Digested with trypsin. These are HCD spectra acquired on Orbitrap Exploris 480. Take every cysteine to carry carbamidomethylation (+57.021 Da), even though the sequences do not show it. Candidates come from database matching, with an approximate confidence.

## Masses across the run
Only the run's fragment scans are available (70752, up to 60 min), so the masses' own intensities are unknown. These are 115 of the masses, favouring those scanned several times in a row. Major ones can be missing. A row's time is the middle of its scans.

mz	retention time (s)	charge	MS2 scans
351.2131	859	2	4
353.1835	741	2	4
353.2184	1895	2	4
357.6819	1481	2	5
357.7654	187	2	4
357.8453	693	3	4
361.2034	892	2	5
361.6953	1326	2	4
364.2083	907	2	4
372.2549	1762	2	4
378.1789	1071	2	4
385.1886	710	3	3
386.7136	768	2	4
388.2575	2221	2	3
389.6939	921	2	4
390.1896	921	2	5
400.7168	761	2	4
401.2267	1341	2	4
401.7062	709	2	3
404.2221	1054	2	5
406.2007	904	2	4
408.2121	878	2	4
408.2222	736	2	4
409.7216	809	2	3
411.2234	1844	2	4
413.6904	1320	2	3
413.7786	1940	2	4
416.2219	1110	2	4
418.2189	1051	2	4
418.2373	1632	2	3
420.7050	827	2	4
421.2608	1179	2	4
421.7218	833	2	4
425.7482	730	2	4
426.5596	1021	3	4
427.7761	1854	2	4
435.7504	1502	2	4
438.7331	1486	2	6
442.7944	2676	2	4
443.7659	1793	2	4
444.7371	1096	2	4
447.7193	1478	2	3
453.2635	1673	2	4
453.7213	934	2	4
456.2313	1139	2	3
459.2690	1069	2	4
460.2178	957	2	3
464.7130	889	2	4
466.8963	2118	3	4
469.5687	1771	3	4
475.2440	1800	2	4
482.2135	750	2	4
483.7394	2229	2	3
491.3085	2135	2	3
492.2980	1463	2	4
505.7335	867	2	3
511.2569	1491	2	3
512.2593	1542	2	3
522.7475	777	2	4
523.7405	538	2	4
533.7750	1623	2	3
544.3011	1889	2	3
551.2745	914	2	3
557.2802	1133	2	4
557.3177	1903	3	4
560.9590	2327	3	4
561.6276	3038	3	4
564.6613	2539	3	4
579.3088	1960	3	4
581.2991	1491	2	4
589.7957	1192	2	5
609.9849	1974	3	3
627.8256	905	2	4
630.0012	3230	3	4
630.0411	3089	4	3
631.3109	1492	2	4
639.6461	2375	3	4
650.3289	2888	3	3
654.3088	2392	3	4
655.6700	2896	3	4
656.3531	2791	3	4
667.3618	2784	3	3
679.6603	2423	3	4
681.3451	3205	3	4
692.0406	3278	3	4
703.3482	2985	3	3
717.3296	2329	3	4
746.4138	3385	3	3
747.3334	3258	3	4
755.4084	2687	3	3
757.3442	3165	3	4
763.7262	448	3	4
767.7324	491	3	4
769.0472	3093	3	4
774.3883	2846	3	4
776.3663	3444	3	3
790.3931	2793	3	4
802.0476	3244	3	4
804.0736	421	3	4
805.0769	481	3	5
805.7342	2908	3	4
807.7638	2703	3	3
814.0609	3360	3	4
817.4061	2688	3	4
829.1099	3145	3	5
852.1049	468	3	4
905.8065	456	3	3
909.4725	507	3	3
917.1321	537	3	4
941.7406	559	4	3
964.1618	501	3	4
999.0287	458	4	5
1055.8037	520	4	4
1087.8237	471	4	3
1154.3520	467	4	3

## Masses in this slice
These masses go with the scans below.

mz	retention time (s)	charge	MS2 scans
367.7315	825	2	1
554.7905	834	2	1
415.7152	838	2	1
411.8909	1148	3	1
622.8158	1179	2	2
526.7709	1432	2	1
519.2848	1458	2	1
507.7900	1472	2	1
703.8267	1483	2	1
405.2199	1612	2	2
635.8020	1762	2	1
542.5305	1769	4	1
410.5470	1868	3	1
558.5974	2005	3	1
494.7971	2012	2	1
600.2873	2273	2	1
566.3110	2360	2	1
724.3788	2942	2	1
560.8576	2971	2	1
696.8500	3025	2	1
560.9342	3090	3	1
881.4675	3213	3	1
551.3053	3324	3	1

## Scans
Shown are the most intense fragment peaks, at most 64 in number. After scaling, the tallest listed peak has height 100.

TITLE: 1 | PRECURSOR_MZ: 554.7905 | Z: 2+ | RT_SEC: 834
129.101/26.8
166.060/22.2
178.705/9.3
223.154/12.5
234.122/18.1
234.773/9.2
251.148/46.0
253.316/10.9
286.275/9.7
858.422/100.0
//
Peak identities:
223.154: a2+
251.148: b2+
858.422: y7+
Top hit: HLAHSM[+15.9949]LQR (low)

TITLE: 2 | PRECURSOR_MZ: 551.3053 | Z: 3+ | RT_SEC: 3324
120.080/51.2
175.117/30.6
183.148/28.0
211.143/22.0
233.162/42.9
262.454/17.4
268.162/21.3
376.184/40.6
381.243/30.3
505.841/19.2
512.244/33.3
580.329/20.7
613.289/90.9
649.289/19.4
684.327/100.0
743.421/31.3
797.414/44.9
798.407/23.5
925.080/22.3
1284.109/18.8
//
Peak identities:
120.080: imm(F)
175.117: y1+
183.148: internal PL-CO
211.143: internal PL
233.162: a2+
268.162: internal PLG
376.184: b3+
512.244: y4+
580.329: y11-H2O++
613.289: y5+
684.327: y6+
797.414: y7+
Top hit: IFDVPLGILATSSYR (high)

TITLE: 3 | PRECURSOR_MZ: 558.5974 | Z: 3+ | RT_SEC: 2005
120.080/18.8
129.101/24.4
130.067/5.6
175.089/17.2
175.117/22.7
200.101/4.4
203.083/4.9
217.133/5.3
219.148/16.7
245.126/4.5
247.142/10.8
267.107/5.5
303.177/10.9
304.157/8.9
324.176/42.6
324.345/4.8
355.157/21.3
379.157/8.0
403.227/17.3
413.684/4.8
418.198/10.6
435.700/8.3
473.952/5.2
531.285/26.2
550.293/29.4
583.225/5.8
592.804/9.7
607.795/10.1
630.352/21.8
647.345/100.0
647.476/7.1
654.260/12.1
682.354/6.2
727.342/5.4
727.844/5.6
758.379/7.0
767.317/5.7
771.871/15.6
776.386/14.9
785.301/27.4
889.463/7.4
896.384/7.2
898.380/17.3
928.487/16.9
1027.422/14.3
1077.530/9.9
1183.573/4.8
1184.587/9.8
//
Peak identities:
120.080: imm(F)
175.089: a2+
175.117: y1+
200.101: internal AQ
203.083: b2+
217.133: internal PF-CO
219.148: internal FV-CO
245.126: internal PF
247.142: internal FV
267.107: internal EH
304.157: y2+
324.176: y5++
403.227: y3+
550.293: y4+
607.795: y10++
647.345: y5+
654.260: b6+
727.342: y12-H2O++
727.844: y12-H2O++ 13C
758.379: y6-H2O+
771.871: y13++
776.386: y6+
785.301: b7+
889.463: y7+
898.380: b8+
1027.422: b9+
1077.530: y9+
Top hit: MAQEHGMIEPFVER (very high)

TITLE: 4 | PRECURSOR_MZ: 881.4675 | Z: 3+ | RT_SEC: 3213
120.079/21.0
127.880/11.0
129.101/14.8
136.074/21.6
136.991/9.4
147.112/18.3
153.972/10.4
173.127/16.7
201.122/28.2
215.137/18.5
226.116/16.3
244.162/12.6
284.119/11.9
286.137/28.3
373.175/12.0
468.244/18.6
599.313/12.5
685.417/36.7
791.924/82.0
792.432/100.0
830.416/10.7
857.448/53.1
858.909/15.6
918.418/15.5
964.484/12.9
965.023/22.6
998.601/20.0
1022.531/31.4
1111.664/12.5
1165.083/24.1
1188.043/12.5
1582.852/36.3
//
Peak identities:
129.101: y1-H2O+
147.112: y1+
173.127: a2+
201.122: b2+
215.137: internal TL
226.116: internal PQ
286.137: internal LGD
468.244: b5-H2O+
685.417: y7+
791.924: y15++
792.432: y15++ 13C
857.448: y16++
998.601: y10+
1111.664: y11+
1582.852: y15+
Top hit: LSLGDLDTLMPQDMINAKPISAAVK selected as M+1 (low)

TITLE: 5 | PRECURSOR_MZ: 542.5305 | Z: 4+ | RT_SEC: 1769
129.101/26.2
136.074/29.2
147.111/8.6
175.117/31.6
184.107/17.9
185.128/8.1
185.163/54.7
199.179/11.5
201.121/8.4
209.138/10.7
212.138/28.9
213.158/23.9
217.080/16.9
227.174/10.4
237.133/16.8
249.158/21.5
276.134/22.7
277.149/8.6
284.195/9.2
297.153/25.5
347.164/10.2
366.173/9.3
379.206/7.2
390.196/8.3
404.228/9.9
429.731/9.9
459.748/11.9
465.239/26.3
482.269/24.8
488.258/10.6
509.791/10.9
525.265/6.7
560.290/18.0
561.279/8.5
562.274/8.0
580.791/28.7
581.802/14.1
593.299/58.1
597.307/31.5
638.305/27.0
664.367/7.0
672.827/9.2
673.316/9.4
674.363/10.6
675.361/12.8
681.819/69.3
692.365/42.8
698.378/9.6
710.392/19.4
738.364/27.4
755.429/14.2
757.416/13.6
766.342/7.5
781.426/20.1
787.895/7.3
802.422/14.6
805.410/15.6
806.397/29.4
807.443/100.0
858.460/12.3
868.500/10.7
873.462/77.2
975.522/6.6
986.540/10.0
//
Peak identities:
175.117: y1+
185.128: internal AI
201.121: internal LS
209.138: a2+
237.133: b2+
297.153: b5++
347.164: y3+
366.173: b3+
379.206: internal GHAI
459.748: y8++
465.239: b4+
488.258: y9++
580.791: y11++
593.299: b5+
597.307: y5+
638.305: y12++
664.367: a6+
672.827: y13-H2O++
673.316: y13-NH3++
674.363: b6-H2O+
681.819: y13++
692.365: b6+
710.392: y6+
738.364: y14++
781.426: y7+
787.895: y15++
975.522: y9+
Top hit: HVEVQVLSDGQGHAIHLGDR (very high)
Probably co-isolated: VLAELAVNEK, 2+, precursor 543.31. Ions: y1+ 147.111, b2+ 213.158, b3+ 284.195, y3+ 390.196, y7+ 802.422, y8+ 873.462, y9+ 986.540

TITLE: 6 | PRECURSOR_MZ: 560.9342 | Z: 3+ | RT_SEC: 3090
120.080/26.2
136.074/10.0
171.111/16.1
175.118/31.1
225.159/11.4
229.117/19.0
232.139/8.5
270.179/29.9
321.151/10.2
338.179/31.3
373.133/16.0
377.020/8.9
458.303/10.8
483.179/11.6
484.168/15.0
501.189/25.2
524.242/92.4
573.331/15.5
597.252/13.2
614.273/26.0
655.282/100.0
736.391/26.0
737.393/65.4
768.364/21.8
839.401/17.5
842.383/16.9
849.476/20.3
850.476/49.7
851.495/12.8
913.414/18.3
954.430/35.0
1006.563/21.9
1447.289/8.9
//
Peak identities:
136.074: imm(Y)
175.118: y1+
229.117: internal ID
321.151: y2-NH3+
338.179: y2+
373.133: b3+
483.179: b4-H2O+
484.168: b4-NH3+
501.189: b4+
524.242: y4+
597.252: b5-NH3+
614.273: b5+
655.282: y5+
768.364: y6+
839.401: y7+
842.383: b7+
913.414: b8+
954.430: y8+
Top hit: QDEQIIDALMGEYR (very high)
Probably co-isolated: LGVLYDLLGR, 2+, precursor 559.83. Ions: b2+ 171.111, y2+ 232.139, b3+ 270.179, y4+ 458.303, y5+ 573.331, y6+ 736.391, y7+ 849.476

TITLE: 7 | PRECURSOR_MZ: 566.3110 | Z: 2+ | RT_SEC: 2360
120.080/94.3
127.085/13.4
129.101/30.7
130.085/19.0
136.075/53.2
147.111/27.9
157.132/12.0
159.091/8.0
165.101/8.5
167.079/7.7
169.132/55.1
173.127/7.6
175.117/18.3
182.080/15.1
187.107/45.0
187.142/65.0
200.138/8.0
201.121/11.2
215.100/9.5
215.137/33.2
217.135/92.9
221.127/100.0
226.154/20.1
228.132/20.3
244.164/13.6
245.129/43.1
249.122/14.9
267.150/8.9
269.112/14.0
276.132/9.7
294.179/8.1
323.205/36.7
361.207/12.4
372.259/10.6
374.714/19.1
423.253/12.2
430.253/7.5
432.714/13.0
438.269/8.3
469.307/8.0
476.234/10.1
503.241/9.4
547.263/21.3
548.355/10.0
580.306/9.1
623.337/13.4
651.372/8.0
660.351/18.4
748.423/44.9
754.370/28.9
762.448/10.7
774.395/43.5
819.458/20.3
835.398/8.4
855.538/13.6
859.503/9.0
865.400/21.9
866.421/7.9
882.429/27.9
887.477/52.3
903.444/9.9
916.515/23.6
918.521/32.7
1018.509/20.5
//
Peak identities:
129.101: y1-H2O+
130.085: y1-NH3+
147.111: y1+
217.135: a2+
245.129: b2+
361.207: y3+
476.234: y4+
547.263: y5+
660.351: y6+
754.370: b7-NH3+
774.395: y7+
887.477: y8+
1018.509: y9+
Top hit: IMINLADVDK (high)

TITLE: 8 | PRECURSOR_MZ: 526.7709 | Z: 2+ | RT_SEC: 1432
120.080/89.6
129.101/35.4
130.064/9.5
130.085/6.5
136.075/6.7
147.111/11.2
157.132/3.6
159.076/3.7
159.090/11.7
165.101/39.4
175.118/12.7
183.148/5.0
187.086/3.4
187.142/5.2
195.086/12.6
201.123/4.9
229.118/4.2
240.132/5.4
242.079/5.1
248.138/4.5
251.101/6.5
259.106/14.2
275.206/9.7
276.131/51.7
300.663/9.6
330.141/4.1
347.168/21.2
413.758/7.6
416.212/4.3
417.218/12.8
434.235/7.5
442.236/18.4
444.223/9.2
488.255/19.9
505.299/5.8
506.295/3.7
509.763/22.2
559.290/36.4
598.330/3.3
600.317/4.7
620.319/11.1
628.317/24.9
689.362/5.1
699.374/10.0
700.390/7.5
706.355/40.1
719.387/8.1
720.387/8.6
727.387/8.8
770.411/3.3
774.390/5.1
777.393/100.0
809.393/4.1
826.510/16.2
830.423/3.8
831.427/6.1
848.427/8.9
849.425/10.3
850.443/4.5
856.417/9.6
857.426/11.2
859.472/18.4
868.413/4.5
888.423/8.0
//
Peak identities:
120.080: imm(F)
175.118: y1+
248.138: a2+
259.106: b2-NH3+
276.131: b2+
330.141: b3-NH3+
347.168: b3+
417.218: y4+
488.255: y5+
559.290: y6+
706.355: y7+
777.393: y8+
888.423: y9-NH3+
Top hit: FQAFAAGQGR (high)

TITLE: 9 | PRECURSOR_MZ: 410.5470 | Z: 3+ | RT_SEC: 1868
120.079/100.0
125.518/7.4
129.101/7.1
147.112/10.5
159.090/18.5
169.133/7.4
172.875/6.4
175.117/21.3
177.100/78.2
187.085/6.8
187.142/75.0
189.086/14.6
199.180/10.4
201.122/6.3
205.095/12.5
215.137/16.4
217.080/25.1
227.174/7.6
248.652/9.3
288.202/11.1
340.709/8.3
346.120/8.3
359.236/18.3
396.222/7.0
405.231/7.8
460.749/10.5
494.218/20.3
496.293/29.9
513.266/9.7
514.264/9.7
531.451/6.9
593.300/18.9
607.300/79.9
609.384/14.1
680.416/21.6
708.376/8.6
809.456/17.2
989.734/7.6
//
Peak identities:
120.079: imm(F)
175.117: y1+
177.100: a2+
187.085: b2-H2O+
189.086: internal SE-CO
205.095: b2+
217.080: internal SE
248.652: y4++
288.202: y2+
340.709: y6++
346.120: internal SEE
359.236: y3+
396.222: y7-H2O++
405.231: y7++
460.749: y8-H2O++
496.293: y4+
513.266: y9++
609.384: y5+
680.416: y6+
809.456: y7+
Top hit: GFSEEAIHALR (very high)

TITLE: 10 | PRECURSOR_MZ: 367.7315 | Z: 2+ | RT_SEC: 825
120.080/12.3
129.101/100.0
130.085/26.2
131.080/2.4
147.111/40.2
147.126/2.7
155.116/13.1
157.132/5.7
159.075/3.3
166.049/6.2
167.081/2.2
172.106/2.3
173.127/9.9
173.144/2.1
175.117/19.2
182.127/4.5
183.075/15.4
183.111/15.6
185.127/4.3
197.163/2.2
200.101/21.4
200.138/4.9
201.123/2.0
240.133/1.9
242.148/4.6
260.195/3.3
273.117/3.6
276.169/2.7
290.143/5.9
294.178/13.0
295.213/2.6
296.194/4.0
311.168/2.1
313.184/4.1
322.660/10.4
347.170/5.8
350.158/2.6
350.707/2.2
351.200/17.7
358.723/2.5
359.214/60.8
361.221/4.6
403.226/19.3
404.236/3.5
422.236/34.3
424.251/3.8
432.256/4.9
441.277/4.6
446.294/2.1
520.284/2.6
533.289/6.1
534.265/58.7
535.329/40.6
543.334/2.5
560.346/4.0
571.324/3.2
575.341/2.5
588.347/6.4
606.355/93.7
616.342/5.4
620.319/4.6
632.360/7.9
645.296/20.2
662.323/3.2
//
Peak identities:
120.080: imm(F)
129.101: y1-H2O+
130.085: y1-NH3+
147.111: y1+
157.132: internal AI-CO
182.127: b2-H2O+
183.111: b2-NH3+
185.127: internal AI
200.138: b2+
242.148: internal IAG
276.169: y2-H2O+
294.178: y2+
295.213: b3-H2O+
296.194: b3-NH3+
313.184: internal AIAG
351.200: y3+
358.723: prec-H2O++
359.214: prec-NH3++
422.236: y4+
424.251: b5-NH3+
441.277: b5+
560.346: a6+
571.324: b6-NH3+
588.347: b6+
606.355: y6+
Top hit: KAIAGFK (very high)

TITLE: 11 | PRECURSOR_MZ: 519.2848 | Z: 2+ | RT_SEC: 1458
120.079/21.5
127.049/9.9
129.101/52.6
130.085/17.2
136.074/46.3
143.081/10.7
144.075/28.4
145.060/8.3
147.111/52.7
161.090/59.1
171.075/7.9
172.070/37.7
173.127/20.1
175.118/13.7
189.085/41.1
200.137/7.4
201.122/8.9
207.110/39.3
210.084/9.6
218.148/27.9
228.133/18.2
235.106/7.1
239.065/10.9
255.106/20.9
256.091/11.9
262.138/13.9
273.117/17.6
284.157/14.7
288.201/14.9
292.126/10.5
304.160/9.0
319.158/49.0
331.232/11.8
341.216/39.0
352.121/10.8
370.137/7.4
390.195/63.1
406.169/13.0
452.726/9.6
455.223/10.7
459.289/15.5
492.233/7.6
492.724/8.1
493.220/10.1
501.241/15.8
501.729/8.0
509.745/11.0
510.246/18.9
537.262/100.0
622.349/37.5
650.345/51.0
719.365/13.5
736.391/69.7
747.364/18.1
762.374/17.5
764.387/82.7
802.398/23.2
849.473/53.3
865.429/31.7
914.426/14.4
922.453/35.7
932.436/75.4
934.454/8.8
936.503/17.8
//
Peak identities:
129.101: y1-H2O+
130.085: y1-NH3+
136.074: imm(Y)
147.111: y1+
161.090: a2+
171.075: b2-H2O+
189.085: b2+
200.137: y2-H2O+
201.122: y2-NH3+
218.148: y2+
284.157: b3-H2O+
331.232: y3+
406.169: internal NYQ
459.289: y4+
622.349: y5+
719.365: y6-NH3+
736.391: y6+
802.398: b7-H2O+
849.473: y7+
936.503: y8+
Top hit: TSLNYQIAK (very high)

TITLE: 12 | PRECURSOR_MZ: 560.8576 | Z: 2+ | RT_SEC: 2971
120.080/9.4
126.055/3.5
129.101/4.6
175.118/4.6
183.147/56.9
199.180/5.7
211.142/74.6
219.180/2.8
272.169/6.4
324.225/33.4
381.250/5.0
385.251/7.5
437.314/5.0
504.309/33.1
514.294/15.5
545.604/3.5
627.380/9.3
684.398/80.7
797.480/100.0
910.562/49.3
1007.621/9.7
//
Peak identities:
175.118: y1+
183.147: a2+
211.142: b2+
272.169: y2+
324.225: b3+
385.251: y3+
437.314: b4+
504.309: y9++
514.294: y4+
627.380: y5+
684.398: y6+
797.480: y7+
910.562: y8+
1007.621: y9+
Top hit: LPILGIELPR (very high)

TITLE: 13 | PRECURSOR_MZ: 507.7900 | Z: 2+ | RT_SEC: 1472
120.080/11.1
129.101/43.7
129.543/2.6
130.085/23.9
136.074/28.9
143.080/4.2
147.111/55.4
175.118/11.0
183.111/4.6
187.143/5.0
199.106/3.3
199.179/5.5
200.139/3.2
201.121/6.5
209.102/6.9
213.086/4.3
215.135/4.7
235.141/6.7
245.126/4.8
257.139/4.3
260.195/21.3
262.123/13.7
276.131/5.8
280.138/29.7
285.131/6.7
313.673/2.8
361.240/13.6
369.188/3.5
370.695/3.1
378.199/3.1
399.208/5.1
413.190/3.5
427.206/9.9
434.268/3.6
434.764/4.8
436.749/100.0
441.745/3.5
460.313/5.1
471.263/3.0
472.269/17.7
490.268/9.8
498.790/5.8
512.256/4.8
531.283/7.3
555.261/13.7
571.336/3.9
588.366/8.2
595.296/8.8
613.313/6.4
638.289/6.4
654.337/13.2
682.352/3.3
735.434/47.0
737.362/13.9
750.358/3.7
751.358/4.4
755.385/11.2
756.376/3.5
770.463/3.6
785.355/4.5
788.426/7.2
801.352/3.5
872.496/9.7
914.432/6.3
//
Peak identities:
120.080: imm(F)
129.101: y1-H2O+
130.085: y1-NH3+
143.080: b2+
147.111: y1+
183.111: internal VT-H2O
187.143: internal TL-CO
201.121: internal VT
209.102: internal AH
215.135: internal TL
257.139: internal HF-CO
260.195: y2+
262.123: b3-H2O+
276.131: internal FQ
280.138: b3+
285.131: internal HF
361.240: y3+
369.188: b7-H2O++
378.199: b7++
399.208: a4+
413.190: internal HFQ
427.206: b4+
436.749: y7++
460.313: y4+
472.269: y8++
512.256: internal HFQV
555.261: b5+
571.336: y5-NH3+
588.366: y5+
654.337: b6+
735.434: y6+
737.362: b7-H2O+
755.385: b7+
872.496: y7+
Top hit: AAHFQVTLK (very high)

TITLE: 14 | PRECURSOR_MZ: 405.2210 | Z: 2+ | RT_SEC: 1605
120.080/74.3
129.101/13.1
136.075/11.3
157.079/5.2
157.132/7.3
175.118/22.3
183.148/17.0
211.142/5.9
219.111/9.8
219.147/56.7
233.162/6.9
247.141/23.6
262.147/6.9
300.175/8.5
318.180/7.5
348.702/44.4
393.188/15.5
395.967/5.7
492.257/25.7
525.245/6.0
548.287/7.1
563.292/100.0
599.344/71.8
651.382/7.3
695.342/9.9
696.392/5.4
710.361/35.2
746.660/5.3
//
Peak identities:
120.080: imm(F)
175.118: y1+
219.111: internal FA
219.147: a2+
247.141: b2+
262.147: y2+
318.180: b3+
393.188: y3+
492.257: y4+
548.287: b5+
563.292: y5+
710.361: y6+
Top hit: VFAVMSR (very high)

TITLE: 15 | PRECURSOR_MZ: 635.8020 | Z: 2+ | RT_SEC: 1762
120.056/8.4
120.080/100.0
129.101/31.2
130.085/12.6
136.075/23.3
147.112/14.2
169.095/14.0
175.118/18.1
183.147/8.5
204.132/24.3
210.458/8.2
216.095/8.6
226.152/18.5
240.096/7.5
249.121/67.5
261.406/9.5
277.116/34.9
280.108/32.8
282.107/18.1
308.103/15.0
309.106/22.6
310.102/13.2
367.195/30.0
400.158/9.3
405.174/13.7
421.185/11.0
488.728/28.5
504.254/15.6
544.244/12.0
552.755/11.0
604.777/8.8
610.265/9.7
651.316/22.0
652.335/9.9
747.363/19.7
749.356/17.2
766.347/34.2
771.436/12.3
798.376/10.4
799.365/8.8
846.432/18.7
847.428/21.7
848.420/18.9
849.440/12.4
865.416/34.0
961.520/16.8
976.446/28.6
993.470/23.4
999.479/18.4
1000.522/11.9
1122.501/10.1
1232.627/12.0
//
Peak identities:
120.080: imm(F)
129.101: y1-H2O+
130.085: y1-NH3+
136.075: imm(Y)
147.112: y1+
204.132: y2+
249.121: a2+
277.116: b2+
367.195: y3+
400.158: internal DFH
405.174: b3+
488.728: y8-NH3++
504.254: y4+
552.755: y9-H2O++
651.316: y5+
865.416: y7+
976.446: y8-NH3+
993.470: y8+
1122.501: y9+
Top hit: FEQVDFHYGK selected as M+1 (very high)

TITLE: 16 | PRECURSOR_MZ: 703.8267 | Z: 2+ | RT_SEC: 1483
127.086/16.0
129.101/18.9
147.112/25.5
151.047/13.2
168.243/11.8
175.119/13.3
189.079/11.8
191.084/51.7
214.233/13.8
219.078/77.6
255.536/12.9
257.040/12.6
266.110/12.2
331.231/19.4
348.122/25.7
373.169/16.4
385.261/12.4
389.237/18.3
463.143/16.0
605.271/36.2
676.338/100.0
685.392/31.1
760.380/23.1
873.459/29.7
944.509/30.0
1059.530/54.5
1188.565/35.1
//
Peak identities:
129.101: y1-H2O+
147.112: y1+
191.084: a2+
219.078: b2+
348.122: b3+
389.237: y3+
463.143: b4+
760.380: y6+
873.459: y7+
944.509: y8+
1059.530: y9+
1188.565: y10+
Top hit: M[+15.9949]AEDALNEQLEK (very high)

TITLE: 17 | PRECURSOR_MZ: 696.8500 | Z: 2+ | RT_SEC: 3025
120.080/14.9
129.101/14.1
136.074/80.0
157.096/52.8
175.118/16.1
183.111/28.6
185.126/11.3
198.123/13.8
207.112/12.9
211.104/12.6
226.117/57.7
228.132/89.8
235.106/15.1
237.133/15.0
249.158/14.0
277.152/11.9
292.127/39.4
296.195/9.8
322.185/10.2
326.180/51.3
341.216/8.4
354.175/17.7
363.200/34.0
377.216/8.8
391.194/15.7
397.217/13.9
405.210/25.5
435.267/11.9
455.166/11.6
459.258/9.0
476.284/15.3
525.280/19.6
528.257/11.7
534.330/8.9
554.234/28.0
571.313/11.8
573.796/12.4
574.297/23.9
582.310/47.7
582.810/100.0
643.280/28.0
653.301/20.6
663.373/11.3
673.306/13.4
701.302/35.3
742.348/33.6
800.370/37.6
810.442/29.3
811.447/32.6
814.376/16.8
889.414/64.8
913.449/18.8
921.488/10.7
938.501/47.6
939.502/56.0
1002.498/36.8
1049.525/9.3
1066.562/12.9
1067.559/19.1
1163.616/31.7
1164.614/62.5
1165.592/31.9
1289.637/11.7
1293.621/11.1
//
Peak identities:
120.080: imm(F)
129.101: a2+
136.074: imm(Y)
157.096: b2+
228.132: b3+
292.127: internal GAY
326.180: y3+
363.200: a4+
391.194: b4+
397.217: y4+
405.210: internal GAYL
455.166: internal DMAH
528.257: y5+
643.280: y6+
742.348: y7+
889.414: y8+
1002.498: y9+
1293.621: y12+
Top hit: VGAYLFVDMAHVA (very high)

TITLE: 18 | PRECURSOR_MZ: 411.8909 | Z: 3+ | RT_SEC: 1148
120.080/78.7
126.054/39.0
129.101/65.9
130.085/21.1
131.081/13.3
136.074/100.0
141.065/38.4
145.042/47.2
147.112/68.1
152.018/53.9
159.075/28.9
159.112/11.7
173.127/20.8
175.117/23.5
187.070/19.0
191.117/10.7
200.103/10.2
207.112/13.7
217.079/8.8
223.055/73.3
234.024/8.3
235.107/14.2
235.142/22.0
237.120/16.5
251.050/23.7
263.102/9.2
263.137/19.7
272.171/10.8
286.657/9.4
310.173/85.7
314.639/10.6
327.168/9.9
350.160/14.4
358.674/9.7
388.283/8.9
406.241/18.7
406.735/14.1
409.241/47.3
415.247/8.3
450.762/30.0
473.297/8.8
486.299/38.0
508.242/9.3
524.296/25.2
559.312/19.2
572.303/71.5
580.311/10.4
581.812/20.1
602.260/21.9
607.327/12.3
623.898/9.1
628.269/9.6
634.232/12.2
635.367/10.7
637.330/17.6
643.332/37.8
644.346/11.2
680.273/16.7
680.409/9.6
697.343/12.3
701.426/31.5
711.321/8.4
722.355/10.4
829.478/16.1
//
Peak identities:
120.080: imm(F)
159.075: a2+
175.117: y1+
187.070: b2+
235.142: y4-NH3++
406.241: y7-H2O++
406.735: y7-NH3++
415.247: y7++
450.762: y8++
486.299: y4+
524.296: y9++
581.812: y10++
701.426: y6+
829.478: y7+
Top hit: ADFAQSKPTLR (very high)

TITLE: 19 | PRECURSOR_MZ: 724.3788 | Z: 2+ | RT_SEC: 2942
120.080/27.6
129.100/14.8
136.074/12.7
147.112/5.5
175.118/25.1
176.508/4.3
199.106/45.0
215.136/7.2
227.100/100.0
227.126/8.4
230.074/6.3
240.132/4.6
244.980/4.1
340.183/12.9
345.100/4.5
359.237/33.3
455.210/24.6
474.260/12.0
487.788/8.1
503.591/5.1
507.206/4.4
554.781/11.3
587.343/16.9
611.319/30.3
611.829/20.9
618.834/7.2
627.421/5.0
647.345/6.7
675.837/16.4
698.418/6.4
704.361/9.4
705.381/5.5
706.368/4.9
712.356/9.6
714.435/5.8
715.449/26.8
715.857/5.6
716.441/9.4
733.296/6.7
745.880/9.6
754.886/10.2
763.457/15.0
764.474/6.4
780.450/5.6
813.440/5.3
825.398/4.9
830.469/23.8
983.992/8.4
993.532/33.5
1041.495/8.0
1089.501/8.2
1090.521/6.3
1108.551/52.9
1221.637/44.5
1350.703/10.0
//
Peak identities:
136.074: imm(Y)
175.118: y1+
199.106: a2+
227.100: b2+
340.183: b3+
359.237: y3+
455.210: b4+
474.260: y4+
507.206: internal IDYD
554.781: y9++
587.343: y5+
611.319: y10++
675.837: y11++
698.418: y6-NH3+
715.449: y6+
715.857: prec-NH3++
733.296: b6+
813.440: y7-NH3+
830.469: y7+
993.532: y8+
1089.501: b9+
1108.551: y9+
1221.637: y10+
Top hit: PEIDYDKIDALR (very high)

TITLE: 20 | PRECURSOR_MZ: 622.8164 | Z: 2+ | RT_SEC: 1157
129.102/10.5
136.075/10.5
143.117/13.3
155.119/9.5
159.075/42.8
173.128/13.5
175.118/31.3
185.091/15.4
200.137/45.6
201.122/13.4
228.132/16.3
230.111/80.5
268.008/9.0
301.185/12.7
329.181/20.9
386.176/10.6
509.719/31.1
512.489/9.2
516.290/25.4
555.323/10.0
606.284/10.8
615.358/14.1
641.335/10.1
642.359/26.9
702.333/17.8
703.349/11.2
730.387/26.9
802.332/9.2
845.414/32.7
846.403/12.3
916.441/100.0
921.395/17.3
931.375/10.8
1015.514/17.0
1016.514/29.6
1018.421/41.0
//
Peak identities:
159.075: b2+
175.118: y1+
228.132: internal GAV
230.111: b3+
301.185: a4+
329.181: b4+
516.290: y5+
615.358: y6+
730.387: y7+
845.414: y8+
916.441: y9+
1015.514: y10+
Top hit: TGAVADDVAAQAR (very high)

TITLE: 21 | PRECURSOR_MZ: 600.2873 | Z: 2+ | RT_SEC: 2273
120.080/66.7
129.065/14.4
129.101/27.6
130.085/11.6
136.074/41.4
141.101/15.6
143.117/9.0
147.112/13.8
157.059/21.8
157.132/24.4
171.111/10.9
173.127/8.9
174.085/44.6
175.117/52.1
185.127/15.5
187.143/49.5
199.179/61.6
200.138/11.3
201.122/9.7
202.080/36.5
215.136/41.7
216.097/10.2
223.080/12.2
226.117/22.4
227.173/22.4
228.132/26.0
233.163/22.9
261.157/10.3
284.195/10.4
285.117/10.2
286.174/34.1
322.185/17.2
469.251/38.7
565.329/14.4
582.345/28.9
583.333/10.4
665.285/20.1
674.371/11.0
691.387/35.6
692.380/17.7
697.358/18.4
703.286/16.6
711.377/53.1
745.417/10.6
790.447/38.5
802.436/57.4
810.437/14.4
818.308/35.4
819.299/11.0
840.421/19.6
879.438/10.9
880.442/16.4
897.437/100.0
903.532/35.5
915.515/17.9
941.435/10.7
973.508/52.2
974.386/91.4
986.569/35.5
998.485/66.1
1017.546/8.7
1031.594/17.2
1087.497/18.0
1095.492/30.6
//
Peak identities:
120.080: imm(F)
174.085: a2+
175.117: y1+
202.080: b2+
285.117: b3-H2O+
322.185: y2+
469.251: y3+
711.377: y5+
840.421: y6+
879.438: y7-H2O+
897.437: y7+
998.485: y8+
Top hit: NSTGEELFFR (very high)

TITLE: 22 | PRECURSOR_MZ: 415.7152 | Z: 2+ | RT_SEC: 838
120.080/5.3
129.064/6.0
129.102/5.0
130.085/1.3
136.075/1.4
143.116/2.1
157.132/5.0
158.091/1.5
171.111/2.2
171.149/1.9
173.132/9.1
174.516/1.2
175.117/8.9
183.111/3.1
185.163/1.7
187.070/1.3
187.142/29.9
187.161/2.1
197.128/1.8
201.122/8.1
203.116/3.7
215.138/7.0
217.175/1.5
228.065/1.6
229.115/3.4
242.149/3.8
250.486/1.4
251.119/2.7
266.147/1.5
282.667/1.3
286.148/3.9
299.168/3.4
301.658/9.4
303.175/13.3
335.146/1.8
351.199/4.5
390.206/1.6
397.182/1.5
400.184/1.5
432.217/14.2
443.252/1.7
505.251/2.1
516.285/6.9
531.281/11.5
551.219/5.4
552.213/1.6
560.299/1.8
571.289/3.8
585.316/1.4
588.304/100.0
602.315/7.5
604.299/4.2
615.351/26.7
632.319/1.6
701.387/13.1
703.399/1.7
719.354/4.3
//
Peak identities: no ion series assigned
Top hit: not identified

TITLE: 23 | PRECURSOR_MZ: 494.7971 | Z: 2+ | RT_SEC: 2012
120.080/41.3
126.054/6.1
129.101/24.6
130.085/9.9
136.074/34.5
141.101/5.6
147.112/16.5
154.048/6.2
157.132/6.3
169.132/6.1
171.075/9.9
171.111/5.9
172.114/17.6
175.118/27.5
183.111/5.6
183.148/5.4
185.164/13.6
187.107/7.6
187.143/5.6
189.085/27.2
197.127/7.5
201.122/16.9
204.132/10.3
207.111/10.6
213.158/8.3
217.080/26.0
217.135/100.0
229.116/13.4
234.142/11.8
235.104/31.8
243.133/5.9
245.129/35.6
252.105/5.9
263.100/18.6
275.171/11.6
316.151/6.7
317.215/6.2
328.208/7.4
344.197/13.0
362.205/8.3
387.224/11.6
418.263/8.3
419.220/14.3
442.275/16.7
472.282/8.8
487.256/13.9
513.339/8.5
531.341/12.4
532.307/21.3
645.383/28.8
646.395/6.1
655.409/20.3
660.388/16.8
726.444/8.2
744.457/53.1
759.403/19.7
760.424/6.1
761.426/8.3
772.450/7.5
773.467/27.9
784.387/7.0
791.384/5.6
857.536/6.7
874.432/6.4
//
Peak identities:
129.101: y1-H2O+
130.085: y1-NH3+
147.112: y1+
217.135: a2+
245.129: b2+
275.171: y2+
344.197: b3+
362.205: y3+
419.220: y4+
532.307: y5+
645.383: y6+
726.444: y7-H2O+
744.457: y7+
857.536: y8+
Top hit: MIVLIGSQK (very high)

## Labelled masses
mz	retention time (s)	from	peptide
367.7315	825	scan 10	KAIAGFK
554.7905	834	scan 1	HLAHSM[+15.9949]LQR (uncertain)
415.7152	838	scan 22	not assigned
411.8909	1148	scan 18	ADFAQSKPTLR
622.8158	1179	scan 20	TGAVADDVAAQAR
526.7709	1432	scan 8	FQAFAAGQGR
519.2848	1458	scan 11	TSLNYQIAK
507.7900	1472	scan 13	AAHFQVTLK
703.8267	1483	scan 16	M[+15.9949]AEDALNEQLEK
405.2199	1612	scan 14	VFAVMSR
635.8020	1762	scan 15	FEQVDFHYGK selected as M+1
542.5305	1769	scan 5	HVEVQVLSDGQGHAIHLGDR
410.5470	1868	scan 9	GFSEEAIHALR
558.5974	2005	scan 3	MAQEHGMIEPFVER
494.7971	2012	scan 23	MIVLIGSQK
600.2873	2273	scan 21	NSTGEELFFR
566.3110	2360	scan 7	IMINLADVDK
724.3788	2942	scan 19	PEIDYDKIDALR
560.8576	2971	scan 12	LPILGIELPR
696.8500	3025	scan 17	VGAYLFVDMAHVA
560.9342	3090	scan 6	QDEQIIDALMGEYR
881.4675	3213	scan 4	LSLGDLDTLMPQDMINAKPISAAVK selected as M+1 (uncertain)
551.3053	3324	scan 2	IFDVPLGILATSSYR